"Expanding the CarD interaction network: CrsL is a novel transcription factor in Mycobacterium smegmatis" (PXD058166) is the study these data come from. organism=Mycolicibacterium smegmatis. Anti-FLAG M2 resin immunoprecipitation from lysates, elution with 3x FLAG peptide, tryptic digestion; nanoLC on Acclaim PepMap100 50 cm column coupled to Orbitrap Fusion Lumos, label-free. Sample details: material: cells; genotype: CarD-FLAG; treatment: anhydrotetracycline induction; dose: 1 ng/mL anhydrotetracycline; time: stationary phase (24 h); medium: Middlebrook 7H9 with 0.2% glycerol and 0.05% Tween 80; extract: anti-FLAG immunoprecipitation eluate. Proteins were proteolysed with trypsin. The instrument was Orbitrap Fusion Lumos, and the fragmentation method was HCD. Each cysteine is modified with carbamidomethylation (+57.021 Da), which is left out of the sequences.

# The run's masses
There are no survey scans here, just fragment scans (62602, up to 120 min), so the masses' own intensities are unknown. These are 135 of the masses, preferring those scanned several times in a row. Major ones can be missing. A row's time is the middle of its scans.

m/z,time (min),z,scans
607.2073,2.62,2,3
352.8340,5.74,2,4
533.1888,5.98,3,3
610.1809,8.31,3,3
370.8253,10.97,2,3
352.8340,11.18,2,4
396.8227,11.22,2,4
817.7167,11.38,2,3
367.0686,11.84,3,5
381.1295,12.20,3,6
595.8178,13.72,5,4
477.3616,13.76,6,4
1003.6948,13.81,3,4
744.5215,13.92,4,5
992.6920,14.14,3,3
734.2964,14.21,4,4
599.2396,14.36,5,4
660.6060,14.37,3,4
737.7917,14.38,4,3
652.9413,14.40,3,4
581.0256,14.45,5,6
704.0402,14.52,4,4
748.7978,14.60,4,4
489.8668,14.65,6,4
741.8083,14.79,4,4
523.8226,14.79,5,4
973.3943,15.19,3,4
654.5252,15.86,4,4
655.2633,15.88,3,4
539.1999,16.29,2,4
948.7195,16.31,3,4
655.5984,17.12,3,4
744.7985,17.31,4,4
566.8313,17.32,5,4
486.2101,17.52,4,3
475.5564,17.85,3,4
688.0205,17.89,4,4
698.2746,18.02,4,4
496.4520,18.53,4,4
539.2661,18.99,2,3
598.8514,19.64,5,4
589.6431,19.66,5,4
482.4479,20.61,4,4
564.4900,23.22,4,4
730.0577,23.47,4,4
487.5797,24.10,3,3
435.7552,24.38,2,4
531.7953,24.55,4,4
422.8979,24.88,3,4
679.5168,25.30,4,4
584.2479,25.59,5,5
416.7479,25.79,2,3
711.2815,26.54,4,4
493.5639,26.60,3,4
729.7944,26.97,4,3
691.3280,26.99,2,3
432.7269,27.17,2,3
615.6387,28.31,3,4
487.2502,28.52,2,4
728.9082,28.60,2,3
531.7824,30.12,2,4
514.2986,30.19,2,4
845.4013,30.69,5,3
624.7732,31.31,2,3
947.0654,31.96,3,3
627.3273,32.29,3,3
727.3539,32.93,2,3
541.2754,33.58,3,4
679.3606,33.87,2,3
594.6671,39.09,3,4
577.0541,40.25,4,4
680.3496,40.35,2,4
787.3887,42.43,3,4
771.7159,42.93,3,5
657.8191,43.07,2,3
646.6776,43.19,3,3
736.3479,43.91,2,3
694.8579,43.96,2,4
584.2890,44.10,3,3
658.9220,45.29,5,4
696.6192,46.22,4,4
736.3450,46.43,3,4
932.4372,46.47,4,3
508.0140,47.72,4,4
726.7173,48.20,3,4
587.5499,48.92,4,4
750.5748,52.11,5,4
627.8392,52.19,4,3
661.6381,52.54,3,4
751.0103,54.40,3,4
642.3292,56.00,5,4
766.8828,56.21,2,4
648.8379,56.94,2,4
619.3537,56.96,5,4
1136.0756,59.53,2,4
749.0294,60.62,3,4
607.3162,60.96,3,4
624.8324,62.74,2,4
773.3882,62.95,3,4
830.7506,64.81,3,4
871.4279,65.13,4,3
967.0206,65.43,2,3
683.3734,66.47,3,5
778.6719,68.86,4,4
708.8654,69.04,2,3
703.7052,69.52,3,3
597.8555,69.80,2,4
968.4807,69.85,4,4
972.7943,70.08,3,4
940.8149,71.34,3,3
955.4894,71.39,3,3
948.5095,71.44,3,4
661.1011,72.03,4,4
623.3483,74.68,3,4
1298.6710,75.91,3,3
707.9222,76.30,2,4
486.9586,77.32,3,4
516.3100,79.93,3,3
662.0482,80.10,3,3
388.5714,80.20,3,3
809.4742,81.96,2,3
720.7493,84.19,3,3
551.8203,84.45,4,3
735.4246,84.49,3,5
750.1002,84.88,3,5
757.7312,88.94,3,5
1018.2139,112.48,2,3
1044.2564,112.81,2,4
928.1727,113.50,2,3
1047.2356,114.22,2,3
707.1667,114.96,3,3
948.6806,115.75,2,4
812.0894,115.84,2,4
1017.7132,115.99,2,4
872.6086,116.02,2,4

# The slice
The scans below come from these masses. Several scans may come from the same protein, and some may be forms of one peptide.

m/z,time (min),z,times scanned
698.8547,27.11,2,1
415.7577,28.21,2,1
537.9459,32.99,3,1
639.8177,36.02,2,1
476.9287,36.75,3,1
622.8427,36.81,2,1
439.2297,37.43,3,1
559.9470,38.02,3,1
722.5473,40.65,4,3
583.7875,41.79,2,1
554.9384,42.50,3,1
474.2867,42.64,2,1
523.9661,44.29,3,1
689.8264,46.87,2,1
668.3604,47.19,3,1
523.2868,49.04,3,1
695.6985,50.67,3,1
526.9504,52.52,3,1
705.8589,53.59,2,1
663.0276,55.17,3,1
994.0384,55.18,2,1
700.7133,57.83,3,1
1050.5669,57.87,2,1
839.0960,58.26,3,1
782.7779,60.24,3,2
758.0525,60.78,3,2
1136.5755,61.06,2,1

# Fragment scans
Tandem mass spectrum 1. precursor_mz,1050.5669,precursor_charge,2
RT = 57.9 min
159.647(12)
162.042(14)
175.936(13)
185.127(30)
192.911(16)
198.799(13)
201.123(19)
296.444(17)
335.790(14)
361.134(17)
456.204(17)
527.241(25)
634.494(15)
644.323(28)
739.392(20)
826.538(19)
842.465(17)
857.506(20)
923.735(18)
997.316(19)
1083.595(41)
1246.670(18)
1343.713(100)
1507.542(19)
Matched peaks: 857.506 y_9, 1083.595 y_11 +PE, 1246.670 y_12 +Y, 1343.713 y_13 +P, 185.127 b_2 +AL, 644.323 b_7, 739.392 b_8-H2O, 201.123 int(VT), 361.134 int(TGSD)
Proposed sequence: ALVTGSDLPYPEGVAAAEVLK
Probability: 0.90
Source protein: Oligopeptide transporter OPT (MSMEI_1273, I7G591)

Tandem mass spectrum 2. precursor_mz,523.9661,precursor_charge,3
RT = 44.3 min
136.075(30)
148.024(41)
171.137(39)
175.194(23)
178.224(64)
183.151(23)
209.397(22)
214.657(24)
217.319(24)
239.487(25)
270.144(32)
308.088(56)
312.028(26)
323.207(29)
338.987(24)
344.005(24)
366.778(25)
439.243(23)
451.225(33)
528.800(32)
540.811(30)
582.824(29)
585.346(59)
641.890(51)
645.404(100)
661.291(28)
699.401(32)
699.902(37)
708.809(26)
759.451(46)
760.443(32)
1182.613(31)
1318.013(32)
Matched peaks: 528.800 y_9(2+), 585.346 y_10(2+) +L, 641.890 y_11(2+) +L, 699.401 y_12(2+) +D, 699.902 y_12(2+) iso1
Proposed sequence: ATDLLGGRVQWVVR
Probability: 0.90
Source protein: Adenylosuccinate synthetase (purA, A0QQH7)

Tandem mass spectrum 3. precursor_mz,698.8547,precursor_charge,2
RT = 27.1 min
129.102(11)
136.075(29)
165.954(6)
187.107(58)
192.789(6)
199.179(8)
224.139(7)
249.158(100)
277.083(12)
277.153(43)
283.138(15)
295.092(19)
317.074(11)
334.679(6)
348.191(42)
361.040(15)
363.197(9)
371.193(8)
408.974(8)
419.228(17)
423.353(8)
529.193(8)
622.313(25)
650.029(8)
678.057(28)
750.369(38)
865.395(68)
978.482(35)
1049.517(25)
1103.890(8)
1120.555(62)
Matched peaks: 363.197 y_3 +STR, 622.313 y_6 +GTT, 750.369 y_7 +Q, 865.395 y_8 +D, 978.482 y_9 +L, 1049.517 y_10 +A, 1120.555 y_11 +A, 277.153 b_2 +YI, 348.191 b_3 +A, 419.228 b_4 +A, 249.158 a_2, 371.193 int(AALD), 136.075 imm. Y
Proposed sequence: YIAALDQGTTSTR
Probability: 0.99
Source protein: Glycerol kinase (glpK, A0R726)

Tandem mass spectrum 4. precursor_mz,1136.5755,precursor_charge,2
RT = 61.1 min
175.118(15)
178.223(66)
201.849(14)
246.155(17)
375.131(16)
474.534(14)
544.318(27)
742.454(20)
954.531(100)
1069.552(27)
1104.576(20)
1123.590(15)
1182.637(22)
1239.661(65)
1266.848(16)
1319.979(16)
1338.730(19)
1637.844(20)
Matched peaks: 175.118 y_1 +R, 246.155 y_2 +A, 544.318 y_5 +AQV, 742.454 y_7 +VV, 954.531 y_9 +PD, 1069.552 y_10 +D, 1182.637 y_11 +L, 1239.661 y_12 +G, 1338.730 y_13 +V, 1637.844 y_17, 375.131 int(GGEM)
Proposed sequence: LGGEMFGGGQVGLDPDVVAQVAR
Probability: 0.90
Source protein: Uridylate kinase (pyrH, A0QVD9)

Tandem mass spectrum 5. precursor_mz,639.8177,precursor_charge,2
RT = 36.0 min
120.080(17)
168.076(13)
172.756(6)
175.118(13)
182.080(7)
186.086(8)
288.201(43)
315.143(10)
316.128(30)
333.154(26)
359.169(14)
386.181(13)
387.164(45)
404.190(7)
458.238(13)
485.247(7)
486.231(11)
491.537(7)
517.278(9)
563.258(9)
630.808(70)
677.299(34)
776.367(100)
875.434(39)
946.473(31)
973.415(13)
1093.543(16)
Matched peaks: 175.118 y_1 +R, 288.201 y_2 +L, 563.258 y_4 +CD, 677.299 y_5 +N, 776.367 y_6 +V, 875.434 y_7 +V, 946.473 y_8 +A, 1093.543 y_9 +F, 186.086 b_2 +QG, 333.154 b_3 +F, 404.190 b_4 +A, 168.076 b_2-H2O, 315.143 b_3-H2O, 316.128 b_3-NH3, 386.181 b_4-H2O, 387.164 b_4-NH3, 485.247 b_5-H2O, 486.231 b_5-NH3, 973.415 b_9-H2O, 630.808 p-H2O(2+), 120.080 imm. F
Proposed sequence: QGFAVVNCDLR
Probability: 0.99
Source protein: Xaa-Pro dipeptidyl-peptidase C-terminal domain-containing protein (MSMEI_5144, I7FRY2)

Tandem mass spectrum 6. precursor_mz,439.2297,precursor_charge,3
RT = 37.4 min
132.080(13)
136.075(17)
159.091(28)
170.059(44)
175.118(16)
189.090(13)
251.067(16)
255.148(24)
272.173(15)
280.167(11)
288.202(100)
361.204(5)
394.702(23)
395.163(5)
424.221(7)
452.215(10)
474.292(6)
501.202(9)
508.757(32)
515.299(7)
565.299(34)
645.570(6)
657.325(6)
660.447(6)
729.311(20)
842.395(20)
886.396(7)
Matched peaks: 175.118 y_1 +R, 288.202 y_2 +L, 280.167 y_4(2+) +RD, 394.702 y_6(2+) +ND, 452.215 y_7(2+) +D, 508.757 y_8(2+) +L, 565.299 y_9(2+) +L, 657.325 y_5-NH3, 886.396 y_7-NH3, 272.173 a_2, 501.202 int(DNDR), 159.091 imm. W
Proposed sequence: WLLDNDRDLR
Probability: 0.99
Source protein: Glycerol kinase (glpK, A0R726)

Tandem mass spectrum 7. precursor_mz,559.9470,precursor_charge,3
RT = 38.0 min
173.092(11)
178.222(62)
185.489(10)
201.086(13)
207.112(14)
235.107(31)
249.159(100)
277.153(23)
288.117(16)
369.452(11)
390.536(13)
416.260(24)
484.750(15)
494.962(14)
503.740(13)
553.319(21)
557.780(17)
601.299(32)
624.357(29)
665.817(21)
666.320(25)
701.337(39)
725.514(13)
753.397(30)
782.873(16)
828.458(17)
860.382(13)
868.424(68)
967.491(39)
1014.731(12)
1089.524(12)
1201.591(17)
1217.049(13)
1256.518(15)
Matched peaks: no assignments
Proposed sequence: none found

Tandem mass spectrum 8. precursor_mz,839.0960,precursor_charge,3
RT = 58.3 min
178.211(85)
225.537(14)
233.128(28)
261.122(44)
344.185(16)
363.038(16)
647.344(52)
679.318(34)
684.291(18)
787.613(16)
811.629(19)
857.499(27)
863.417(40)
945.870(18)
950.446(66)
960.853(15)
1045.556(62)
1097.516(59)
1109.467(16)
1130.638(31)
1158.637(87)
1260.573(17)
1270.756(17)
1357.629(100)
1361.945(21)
Matched peaks: 647.344 y_6, 863.417 y_8 +TD, 950.446 y_9 +S, 1097.516 y_10 +F, 1260.573 y_11 +Y, 1357.629 y_12 +P, 679.318 y_12(2+), 857.499 b_9, 1045.556 b_11 +MG, 1158.637 b_12 +L, 1130.638 a_12, 233.128 int(PY-CO), 261.122 int(PY)
Proposed sequence: GRVVIFGAGMGLPYFSTDTTAAQR
Probability: 0.90
Source protein: Uridylate kinase (pyrH, A0QVD9)

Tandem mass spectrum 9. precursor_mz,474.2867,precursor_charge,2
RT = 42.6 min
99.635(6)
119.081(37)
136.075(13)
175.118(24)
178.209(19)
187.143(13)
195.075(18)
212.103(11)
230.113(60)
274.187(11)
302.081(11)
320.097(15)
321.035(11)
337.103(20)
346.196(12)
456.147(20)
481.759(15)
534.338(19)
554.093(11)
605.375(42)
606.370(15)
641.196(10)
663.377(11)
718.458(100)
Matched peaks: 175.118 y_1 +R, 274.187 y_2 +V, 534.338 y_4 +FL, 605.375 y_5 +A, 718.458 y_6 +L, 230.113 b_2 +TQ, 212.103 b_2-H2O
Proposed sequence: TQLAFLVR
Probability: 0.99
Source protein: Xaa-Pro dipeptidyl-peptidase C-terminal domain-containing protein (MSMEI_5144, I7FRY2)

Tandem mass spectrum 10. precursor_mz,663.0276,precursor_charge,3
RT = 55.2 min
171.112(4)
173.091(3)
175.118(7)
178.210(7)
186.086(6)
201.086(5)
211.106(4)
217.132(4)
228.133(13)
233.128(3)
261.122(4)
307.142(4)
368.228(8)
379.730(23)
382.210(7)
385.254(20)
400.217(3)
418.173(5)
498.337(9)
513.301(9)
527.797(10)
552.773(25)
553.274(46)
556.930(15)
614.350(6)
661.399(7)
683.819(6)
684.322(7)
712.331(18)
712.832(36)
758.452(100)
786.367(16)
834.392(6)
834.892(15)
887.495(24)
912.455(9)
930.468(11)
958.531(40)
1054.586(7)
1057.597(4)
Matched peaks: 175.118 y_1 +R, 385.254 y_3 +PL, 498.337 y_4 +I, 661.399 y_5 +Y, 758.452 y_6 +P, 379.730 y_6(2+), 887.495 y_7 +E, 958.531 y_8 +A, 1057.597 y_9 +V, 228.133 b_2 +VQ, 400.217 b_4 +TA, 513.301 b_5 +I, 614.350 b_6 +T, 930.468 b_9 +MGQ, 368.228 y_3-NH3, 211.106 b_2-NH3, 382.210 b_4-H2O, 912.455 b_9-H2O, 171.112 int(VA), 173.091 int(TA), 186.086 int(GQ), 201.086 int(AE), 233.128 int(PY-CO), 261.122 int(PY), 418.173 int(TMGQ)
Proposed sequence: VQTAITMGQVAEPYIPLR
Probability: 0.99
Source protein: Uridylate kinase (pyrH, A0QVD9)

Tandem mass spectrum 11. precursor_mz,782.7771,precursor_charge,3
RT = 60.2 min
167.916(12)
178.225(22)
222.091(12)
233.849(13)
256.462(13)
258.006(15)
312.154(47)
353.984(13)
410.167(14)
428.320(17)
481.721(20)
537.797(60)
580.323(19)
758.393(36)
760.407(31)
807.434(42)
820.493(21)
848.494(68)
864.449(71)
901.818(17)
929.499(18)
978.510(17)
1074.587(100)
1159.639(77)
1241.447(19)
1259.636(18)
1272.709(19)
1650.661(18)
Matched peaks: 807.434 y_7, 864.449 y_8 +G, 1074.587 y_10 +PL, 537.797 y_10(2+), 848.494 b_8, 1159.639 b_11 +PVD, 580.323 b_11(2+), 820.493 a_8, 312.154 int(PVD)
Proposed sequence: PLRPGEVVPVDIPLGPSSTLFR
Probability: 0.60
Alternative assignments: anything else (prob. 0.40)
Source protein: Xaa-Pro dipeptidyl-peptidase C-terminal domain-containing protein (MSMEI_5144, I7FRY2), if the peptide is right

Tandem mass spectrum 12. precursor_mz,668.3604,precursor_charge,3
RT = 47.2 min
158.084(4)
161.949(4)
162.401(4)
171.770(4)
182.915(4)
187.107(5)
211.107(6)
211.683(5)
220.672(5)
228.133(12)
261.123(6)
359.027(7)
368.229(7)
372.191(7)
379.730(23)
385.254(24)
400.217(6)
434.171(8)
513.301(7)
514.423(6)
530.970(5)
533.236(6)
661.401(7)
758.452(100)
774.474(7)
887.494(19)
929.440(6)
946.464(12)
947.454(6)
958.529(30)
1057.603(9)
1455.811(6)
Relative to scan 10, the neutral mass is about 16.00 Da heavier. Recurring here: scan 10's b_5, y_3, y_5, y_6, y_6(2+), y_7, y_8 and y_9. Shifted by that mass: that scan's b_9 to 946.464.
Matched peaks: 385.254 y_3 +PLR, 661.401 y_5 +YI, 758.452 y_6 +P, 379.730 y_6(2+), 887.494 y_7 +E, 958.529 y_8 +A, 1057.603 y_9 +V, 228.133 b_2 +VQ, 400.217 b_4 +TA, 513.301 b_5 +I, 946.464 b_9, 368.229 y_3-NH3, 211.107 b_2-NH3, 929.440 b_9-NH3, 261.123 int(PY), 434.171 int(TM(+15.99)GQ)
Proposed sequence: VQTAITM(+15.99)GQVAEPYIPLR
Probability: 0.99
Source protein: Uridylate kinase (pyrH, A0QVD9)

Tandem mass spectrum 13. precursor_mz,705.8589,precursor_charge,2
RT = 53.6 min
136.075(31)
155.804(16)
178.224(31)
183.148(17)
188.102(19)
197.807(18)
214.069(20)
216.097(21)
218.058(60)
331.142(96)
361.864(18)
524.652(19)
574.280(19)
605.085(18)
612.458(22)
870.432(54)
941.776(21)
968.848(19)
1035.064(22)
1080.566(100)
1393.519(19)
Matched peaks: 870.432 y_8, 1080.566 y_10 +PL, 218.058 b_2 +CG, 331.142 b_3 +L, 136.075 imm. Y
Proposed sequence: CGLPLATYFSGPK
Probability: 0.90
Source protein: Glycerol kinase (glpK, A0R726)

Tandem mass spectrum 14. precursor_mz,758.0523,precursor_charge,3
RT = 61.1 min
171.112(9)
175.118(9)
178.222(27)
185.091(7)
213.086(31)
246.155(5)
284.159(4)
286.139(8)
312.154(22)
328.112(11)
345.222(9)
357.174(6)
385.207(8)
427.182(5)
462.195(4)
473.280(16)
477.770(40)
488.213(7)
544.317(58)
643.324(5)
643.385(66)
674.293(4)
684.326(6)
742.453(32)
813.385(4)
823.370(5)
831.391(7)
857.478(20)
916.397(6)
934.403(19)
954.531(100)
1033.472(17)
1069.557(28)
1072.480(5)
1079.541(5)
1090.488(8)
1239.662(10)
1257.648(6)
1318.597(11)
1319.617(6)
Same neutral mass as scan 4, at another charge and at about the same time. Recurring here: scan 4's y_1, y_2, y_5, y_7, y_9, y_10 and y_12.
Matched peaks: 175.118 y_1 +R, 246.155 y_2 +A, 345.222 y_3 +V, 473.280 y_4 +Q, 544.317 y_5 +A, 643.385 y_6 +V, 742.453 y_7 +V, 857.478 y_8 +D, 954.531 y_9 +P, 477.770 y_9(2+), 1069.557 y_10 +D, 1239.662 y_12 +GL, 171.112 b_2 +LG, 357.174 b_4 +GE, 488.213 b_5 +M, 934.403 b_10, 1033.472 b_11 +V, 1090.488 b_12 +G, 1318.597 b_14 +LD, 674.293 b_7-H2O, 916.397 b_10-H2O, 1072.480 b_12-H2O, 185.091 int(DP-CO), 213.086 int(DP), 286.139 int(GLD), 312.154 int(PDV), 328.112 int(DPD), 385.207 int(VGLD), 427.182 int(DPDV)
Proposed sequence: LGGEMFGGGQVGLDPDVVAQVAR
Probability: 0.99
Source protein: Uridylate kinase (pyrH, A0QVD9)

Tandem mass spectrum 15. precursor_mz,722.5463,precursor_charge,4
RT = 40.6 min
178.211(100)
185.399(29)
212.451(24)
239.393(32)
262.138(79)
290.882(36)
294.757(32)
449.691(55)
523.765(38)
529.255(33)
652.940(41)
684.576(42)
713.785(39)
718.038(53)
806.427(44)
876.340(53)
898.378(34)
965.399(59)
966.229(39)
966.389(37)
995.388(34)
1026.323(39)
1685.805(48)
Matched peaks: no assignments
Proposed sequence: no reliable match

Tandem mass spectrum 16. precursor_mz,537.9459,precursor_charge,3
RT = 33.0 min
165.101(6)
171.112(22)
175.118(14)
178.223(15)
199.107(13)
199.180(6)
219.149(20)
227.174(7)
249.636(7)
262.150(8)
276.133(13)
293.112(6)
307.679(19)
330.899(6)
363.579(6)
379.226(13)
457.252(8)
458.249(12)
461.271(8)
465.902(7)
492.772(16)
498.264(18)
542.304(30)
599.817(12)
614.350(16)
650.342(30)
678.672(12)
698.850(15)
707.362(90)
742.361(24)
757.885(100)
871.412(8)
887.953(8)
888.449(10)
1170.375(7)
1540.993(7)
Matched peaks: 175.118 y_1 +R, 458.249 y_3 +PW, 614.350 y_4 +R, 307.679 y_4(2+), 457.252 y_7(2+) +ALD, 492.772 y_8(2+) +A, 542.304 y_9(2+) +V, 599.817 y_10(2+) +D, 650.342 y_11(2+) +T, 707.362 y_12(2+) +N, 757.885 y_13(2+) +T, 199.107 b_2 +PT, 698.850 y_12-NH3(2+), 171.112 a_2
Proposed sequence: PTNTDVAALDRPWR
Probability: 0.99
Source protein: Xaa-Pro dipeptidyl-peptidase C-terminal domain-containing protein (MSMEI_5144, I7FRY2)

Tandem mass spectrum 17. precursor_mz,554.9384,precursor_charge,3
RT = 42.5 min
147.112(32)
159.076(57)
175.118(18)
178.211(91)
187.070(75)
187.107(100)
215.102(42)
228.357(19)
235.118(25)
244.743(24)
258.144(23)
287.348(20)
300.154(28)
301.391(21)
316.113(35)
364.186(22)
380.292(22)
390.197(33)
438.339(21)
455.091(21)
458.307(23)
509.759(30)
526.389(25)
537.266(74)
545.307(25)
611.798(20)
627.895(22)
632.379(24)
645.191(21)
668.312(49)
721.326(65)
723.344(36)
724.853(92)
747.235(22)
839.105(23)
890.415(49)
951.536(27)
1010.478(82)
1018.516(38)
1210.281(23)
Matched peaks: 175.118 y_1 +R, 458.307 y_4 +IAV, 890.415 y_8, 1018.516 y_9 +K, 509.759 y_9(2+), 668.312 y_12(2+) +DAM, 724.853 y_13(2+) +I, 215.102 b_2 +DV, 187.107 a_2, 300.154 int(IDA)
Proposed sequence: DVIDAMKDDSDIAVR
Probability: 0.90
Source protein: Glycerol kinase (glpK, A0R726)

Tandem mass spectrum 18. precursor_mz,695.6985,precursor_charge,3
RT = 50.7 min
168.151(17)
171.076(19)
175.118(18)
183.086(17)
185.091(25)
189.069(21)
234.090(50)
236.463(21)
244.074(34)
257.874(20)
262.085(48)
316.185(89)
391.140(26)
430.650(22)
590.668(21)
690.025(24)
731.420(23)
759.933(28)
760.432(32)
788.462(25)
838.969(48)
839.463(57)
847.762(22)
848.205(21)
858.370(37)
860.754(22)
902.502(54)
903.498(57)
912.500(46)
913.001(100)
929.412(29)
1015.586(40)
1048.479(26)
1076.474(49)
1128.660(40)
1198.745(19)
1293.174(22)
Matched peaks: 175.118 y_1 +R, 788.462 y_7, 902.502 y_8 +N, 1015.586 y_9 +L, 1128.660 y_10 +L, 731.420 y_13(2+) +SFV, 759.933 y_14(2+) +G, 838.969 y_16(2+) +GT, 912.500 y_17(2+) +F, 262.085 b_2 +CT, 903.498 y_17-H2O(2+), 244.074 b_2-H2O, 391.140 b_3-H2O, 234.090 a_2, 690.025 p-NH3(3+), 760.432 y_14(2+) iso1, 839.463 y_16(2+) iso1
Proposed sequence: CTFGTGSFVLLNTGKDIVR
Probability: 0.99
Source protein: Glycerol kinase (glpK, A0R726)
Probably co-isolated: ASHEASQFAFPSL/2 at m/z 696.33, with 316.185 y_3, 858.370 b_8, 929.412 b_9, 1076.474 b_10

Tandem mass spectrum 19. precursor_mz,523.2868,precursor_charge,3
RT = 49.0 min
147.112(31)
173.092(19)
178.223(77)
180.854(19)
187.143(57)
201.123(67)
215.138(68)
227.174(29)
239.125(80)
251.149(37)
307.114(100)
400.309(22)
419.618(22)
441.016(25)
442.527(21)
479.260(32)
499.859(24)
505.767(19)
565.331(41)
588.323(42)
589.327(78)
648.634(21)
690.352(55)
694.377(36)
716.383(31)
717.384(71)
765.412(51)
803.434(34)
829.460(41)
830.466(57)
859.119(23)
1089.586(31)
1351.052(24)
Matched peaks: 147.112 y_1 +K, 565.331 y_5, 694.377 y_6 +E, 765.412 y_7 +A, 1089.586 y_11, 479.260 b_4, 690.352 b_7 +PGG, 803.434 b_8 +I, 201.123 a_2
Proposed sequence: DLLHPGGIAETGFIK
Probability: 0.90
Source protein: Xaa-Pro dipeptidyl-peptidase C-terminal domain-containing protein (MSMEI_5144, I7FRY2)

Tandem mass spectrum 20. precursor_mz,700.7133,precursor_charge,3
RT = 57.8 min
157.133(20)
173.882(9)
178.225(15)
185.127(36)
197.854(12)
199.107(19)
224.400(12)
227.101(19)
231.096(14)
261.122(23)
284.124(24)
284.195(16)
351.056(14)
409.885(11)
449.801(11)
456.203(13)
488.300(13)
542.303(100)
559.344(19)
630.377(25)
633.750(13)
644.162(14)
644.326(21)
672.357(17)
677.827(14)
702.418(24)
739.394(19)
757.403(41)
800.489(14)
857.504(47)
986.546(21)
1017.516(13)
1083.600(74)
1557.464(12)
Same neutral mass as scan 1, in a different charge state and at about the same time. The peaks in common include that scan's b_2, b_7, y_9 and y_11.
Matched peaks: 488.300 y_4, 559.344 y_5 +A, 630.377 y_6 +A, 800.489 y_8 +VA, 857.504 y_9 +G, 986.546 y_10 +E, 1083.600 y_11 +P, 542.303 y_11(2+), 672.357 y_13(2+) +PY, 185.127 b_2 +AL, 284.195 b_3 +V, 644.326 b_7, 757.403 b_8 +L, 1017.516 b_10 +PY, 739.394 b_8-H2O, 157.133 a_2, 199.107 int(PE-CO), 227.101 int(PE), 261.122 int(PY), 284.124 int(PEG)
Proposed sequence: ALVTGSDLPYPEGVAAAEVLK
Probability: 0.99
Source protein: Oligopeptide transporter OPT (MSMEI_1273, I7G591)

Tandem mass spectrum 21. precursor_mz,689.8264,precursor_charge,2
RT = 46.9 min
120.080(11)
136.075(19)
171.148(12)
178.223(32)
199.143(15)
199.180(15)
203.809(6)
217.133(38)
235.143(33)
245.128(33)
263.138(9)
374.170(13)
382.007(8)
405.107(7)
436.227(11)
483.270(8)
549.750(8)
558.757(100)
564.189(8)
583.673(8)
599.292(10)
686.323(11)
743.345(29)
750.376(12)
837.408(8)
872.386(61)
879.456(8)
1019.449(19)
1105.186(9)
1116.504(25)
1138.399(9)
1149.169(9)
Matched peaks: 436.227 y_4, 599.292 y_5 +Y, 686.323 y_6 +S, 743.345 y_7 +G, 872.386 y_8 +E, 1019.449 y_9 +F, 1116.504 y_10 +P, 558.757 y_10(2+), 263.138 b_2 +YV, 549.750 y_10-H2O(2+), 245.128 b_2-H2O, 235.143 a_2, 374.170 int(PFE), 120.080 imm. F, 136.075 imm. Y
Proposed sequence: YVPFEGSYGFGR
Probability: 0.99
Source protein: Xaa-Pro dipeptidyl-peptidase C-terminal domain-containing protein (MSMEI_5144, I7FRY2)

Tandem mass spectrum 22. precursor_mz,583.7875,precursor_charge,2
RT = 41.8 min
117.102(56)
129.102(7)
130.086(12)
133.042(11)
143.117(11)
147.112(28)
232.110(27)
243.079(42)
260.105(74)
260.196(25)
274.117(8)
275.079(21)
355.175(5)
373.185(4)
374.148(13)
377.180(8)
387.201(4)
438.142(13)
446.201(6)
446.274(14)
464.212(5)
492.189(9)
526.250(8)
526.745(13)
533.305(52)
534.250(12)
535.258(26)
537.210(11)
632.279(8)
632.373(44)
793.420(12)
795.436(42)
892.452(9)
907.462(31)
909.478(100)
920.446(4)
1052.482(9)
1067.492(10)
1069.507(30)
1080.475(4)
Matched peaks: no assignments
Proposed sequence: no confident match

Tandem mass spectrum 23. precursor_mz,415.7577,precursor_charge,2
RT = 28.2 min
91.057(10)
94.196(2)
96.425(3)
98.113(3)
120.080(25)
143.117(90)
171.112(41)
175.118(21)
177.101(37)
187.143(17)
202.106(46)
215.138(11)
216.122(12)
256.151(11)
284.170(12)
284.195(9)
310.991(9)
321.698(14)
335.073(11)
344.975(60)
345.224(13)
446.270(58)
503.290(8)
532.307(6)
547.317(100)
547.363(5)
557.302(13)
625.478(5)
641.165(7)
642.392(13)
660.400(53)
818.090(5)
Matched peaks: 175.118 y_1 +R, 345.224 y_3 +VA, 446.270 y_4 +T, 547.317 y_5 +T, 660.400 y_6 +L, 171.112 b_2 +GL, 284.195 b_3 +L, 642.392 y_6-H2O, 321.698 y_6-H2O(2+), 143.117 a_2, 187.143 int(LT-CO), 215.138 int(LT)
Proposed sequence: GLLTTVAR
Probability: 0.99
Source protein: Glycerol kinase (glpK, A0R726)

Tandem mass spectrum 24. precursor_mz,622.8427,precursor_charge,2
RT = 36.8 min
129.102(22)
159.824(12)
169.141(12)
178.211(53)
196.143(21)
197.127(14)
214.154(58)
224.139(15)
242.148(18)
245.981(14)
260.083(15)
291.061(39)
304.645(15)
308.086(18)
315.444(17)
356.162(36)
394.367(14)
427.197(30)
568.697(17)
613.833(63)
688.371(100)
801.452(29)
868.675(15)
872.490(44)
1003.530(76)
Matched peaks: 688.371 y_6, 801.452 y_7 +L, 872.490 y_8 +A, 1003.530 y_9 +M, 242.148 b_2 +QI, 224.139 b_2-H2O, 356.162 b_3-NH3, 427.197 b_4-NH3, 214.154 a_2, 613.833 p-H2O(2+)
Proposed sequence: QIMALGITNQR
Probability: 0.90
Source protein: Glycerol kinase (glpK, A0R726)

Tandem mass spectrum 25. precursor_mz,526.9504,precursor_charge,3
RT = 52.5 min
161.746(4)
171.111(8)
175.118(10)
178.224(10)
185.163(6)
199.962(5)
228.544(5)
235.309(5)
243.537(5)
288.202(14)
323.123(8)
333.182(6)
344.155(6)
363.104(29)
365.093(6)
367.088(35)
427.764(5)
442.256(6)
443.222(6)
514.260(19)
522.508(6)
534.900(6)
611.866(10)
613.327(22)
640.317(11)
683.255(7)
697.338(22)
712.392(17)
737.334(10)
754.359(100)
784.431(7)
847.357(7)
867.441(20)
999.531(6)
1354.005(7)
Matched peaks: 175.118 y_1 +R, 640.317 y_5, 697.338 y_6 +G, 754.359 y_7 +G, 867.441 y_8 +I, 344.155 b_4, 443.222 b_5 +V, 514.260 b_6 +A, 613.327 b_7 +V, 712.392 b_8 +V, 737.334 y_7-NH3, 171.111 int(VA)
Proposed sequence: SGAQVAVVIGGGNFFR
Probability: 0.99
Source protein: Uridylate kinase (pyrH, A0QVD9)

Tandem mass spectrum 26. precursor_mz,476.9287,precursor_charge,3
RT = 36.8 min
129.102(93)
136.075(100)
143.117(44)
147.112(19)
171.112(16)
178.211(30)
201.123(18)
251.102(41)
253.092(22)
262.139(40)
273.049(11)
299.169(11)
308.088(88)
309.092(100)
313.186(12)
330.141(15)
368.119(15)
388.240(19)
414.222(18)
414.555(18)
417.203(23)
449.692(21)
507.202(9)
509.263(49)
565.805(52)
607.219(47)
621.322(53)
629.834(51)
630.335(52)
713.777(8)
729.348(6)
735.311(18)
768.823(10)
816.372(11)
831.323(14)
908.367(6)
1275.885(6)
Matched peaks: 388.240 y_3 +GRR, 417.203 y_7(2+), 509.263 y_9(2+) +AI, 565.805 y_10(2+) +L, 629.834 y_11(2+) +Q, 171.112 b_2 +AV, 299.169 b_3 +Q, 816.372 y_7-NH3, 621.322 y_11-NH3(2+), 143.117 a_2, 313.186 int(QLA), 630.335 y_11(2+) iso1
Proposed sequence: AVQLAISWGDGRR
Probability: 0.90
Source protein: Glycerol kinase (glpK, A0R726)

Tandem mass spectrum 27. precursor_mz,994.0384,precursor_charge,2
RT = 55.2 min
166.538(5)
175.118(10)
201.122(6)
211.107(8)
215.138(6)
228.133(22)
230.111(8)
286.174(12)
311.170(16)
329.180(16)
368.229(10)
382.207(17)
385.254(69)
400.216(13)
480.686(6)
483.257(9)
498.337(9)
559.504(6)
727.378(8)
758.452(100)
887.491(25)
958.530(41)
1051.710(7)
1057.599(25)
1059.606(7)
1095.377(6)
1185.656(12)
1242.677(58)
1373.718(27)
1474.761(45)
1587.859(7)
Same neutral mass as scan 10, in a different charge state and at about the same time. Recurring here: scan 10's b_4, y_1, y_3, y_4, y_6, y_7, y_8 and y_9.
Matched peaks: 175.118 y_1 +R, 385.254 y_3 +PL, 498.337 y_4 +I, 758.452 y_6 +PY, 887.491 y_7 +E, 958.530 y_8 +A, 1057.599 y_9 +V, 1185.656 y_10 +Q, 1242.677 y_11 +G, 1373.718 y_12 +M, 1474.761 y_13 +T, 1587.859 y_14 +I, 228.133 b_2 +VQ, 329.180 b_3 +T, 400.216 b_4 +A, 368.229 y_3-NH3, 211.107 b_2-NH3, 311.170 b_3-H2O, 382.207 b_4-H2O, 727.378 b_7-H2O, 215.138 int(IT), 230.111 int(QT), 286.174 int(TAI)
Proposed sequence: VQTAITMGQVAEPYIPLR
Probability: 0.99
Source protein: Uridylate kinase (pyrH, A0QVD9)

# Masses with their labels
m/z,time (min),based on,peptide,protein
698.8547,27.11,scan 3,YIAALDQGTTSTR,glpK
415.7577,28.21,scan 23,GLLTTVAR,glpK
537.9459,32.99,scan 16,PTNTDVAALDRPWR,Xaa-Pro dipeptidyl-peptidase C-terminal domain-containing protein (I7FRY2)
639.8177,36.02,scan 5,QGFAVVNCDLR,Xaa-Pro dipeptidyl-peptidase C-terminal domain-containing protein (I7FRY2)
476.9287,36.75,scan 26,AVQLAISWGDGRR,glpK
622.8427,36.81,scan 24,QIMALGITNQR,glpK
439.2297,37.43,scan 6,WLLDNDRDLR,glpK
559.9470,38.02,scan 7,unknown,-
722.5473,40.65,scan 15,unknown,-
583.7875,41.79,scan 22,unknown,-
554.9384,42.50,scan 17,DVIDAMKDDSDIAVR,glpK
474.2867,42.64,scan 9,TQLAFLVR,Xaa-Pro dipeptidyl-peptidase C-terminal domain-containing protein (I7FRY2)
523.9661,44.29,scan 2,ATDLLGGRVQWVVR,purA
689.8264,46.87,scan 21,YVPFEGSYGFGR,Xaa-Pro dipeptidyl-peptidase C-terminal domain-containing protein (I7FRY2)
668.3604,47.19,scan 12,VQTAITM(+15.99)GQVAEPYIPLR,pyrH
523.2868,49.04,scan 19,DLLHPGGIAETGFIK,Xaa-Pro dipeptidyl-peptidase C-terminal domain-containing protein (I7FRY2)
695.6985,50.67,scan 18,CTFGTGSFVLLNTGKDIVR,glpK
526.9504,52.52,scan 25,SGAQVAVVIGGGNFFR,pyrH
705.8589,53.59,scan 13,CGLPLATYFSGPK,glpK
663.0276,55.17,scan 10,VQTAITMGQVAEPYIPLR,pyrH
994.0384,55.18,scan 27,VQTAITMGQVAEPYIPLR,pyrH
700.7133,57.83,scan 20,ALVTGSDLPYPEGVAAAEVLK,Oligopeptide transporter OPT (I7G591)
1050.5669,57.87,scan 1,ALVTGSDLPYPEGVAAAEVLK,Oligopeptide transporter OPT (I7G591)
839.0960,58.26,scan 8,GRVVIFGAGMGLPYFSTDTTAAQR,pyrH
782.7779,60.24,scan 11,PLRPGEVVPVDIPLGPSSTLFR (uncertain),"Xaa-Pro dipeptidyl-peptidase C-terminal domain-containing protein (I7FRY2), if the peptide is right"
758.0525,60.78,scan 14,LGGEMFGGGQVGLDPDVVAQVAR,pyrH
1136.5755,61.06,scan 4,LGGEMFGGGQVGLDPDVVAQVAR,pyrH

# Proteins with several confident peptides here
- Scans 3, 6, 13, 17, 18, 23, 24 and 26: 8 peptides of Glycerol kinase (glpK, A0R726). These scans cover residues 5-17, 73-83, 128-140, 143-152, 263-281, 285-292, 391-405 and 490-502 of its 505 residues.
- Scans 4, 8, 10, 12, 14, 25 and 27: 4 peptides of Uridylate kinase (pyrH, A0QVD9). These scans cover residues 24-46, 54-69, 111-128 and 136-159 of its 248 residues.
- Scans 5, 9, 16, 19 and 21: 5 peptides of Xaa-Pro dipeptidyl-peptidase C-terminal domain-containing protein (MSMEI_5144, I7FRY2). These scans cover residues 2-15, 132-142, 217-231, 323-330 and 443-454 of its 567 residues. Scan 11 may belong here too.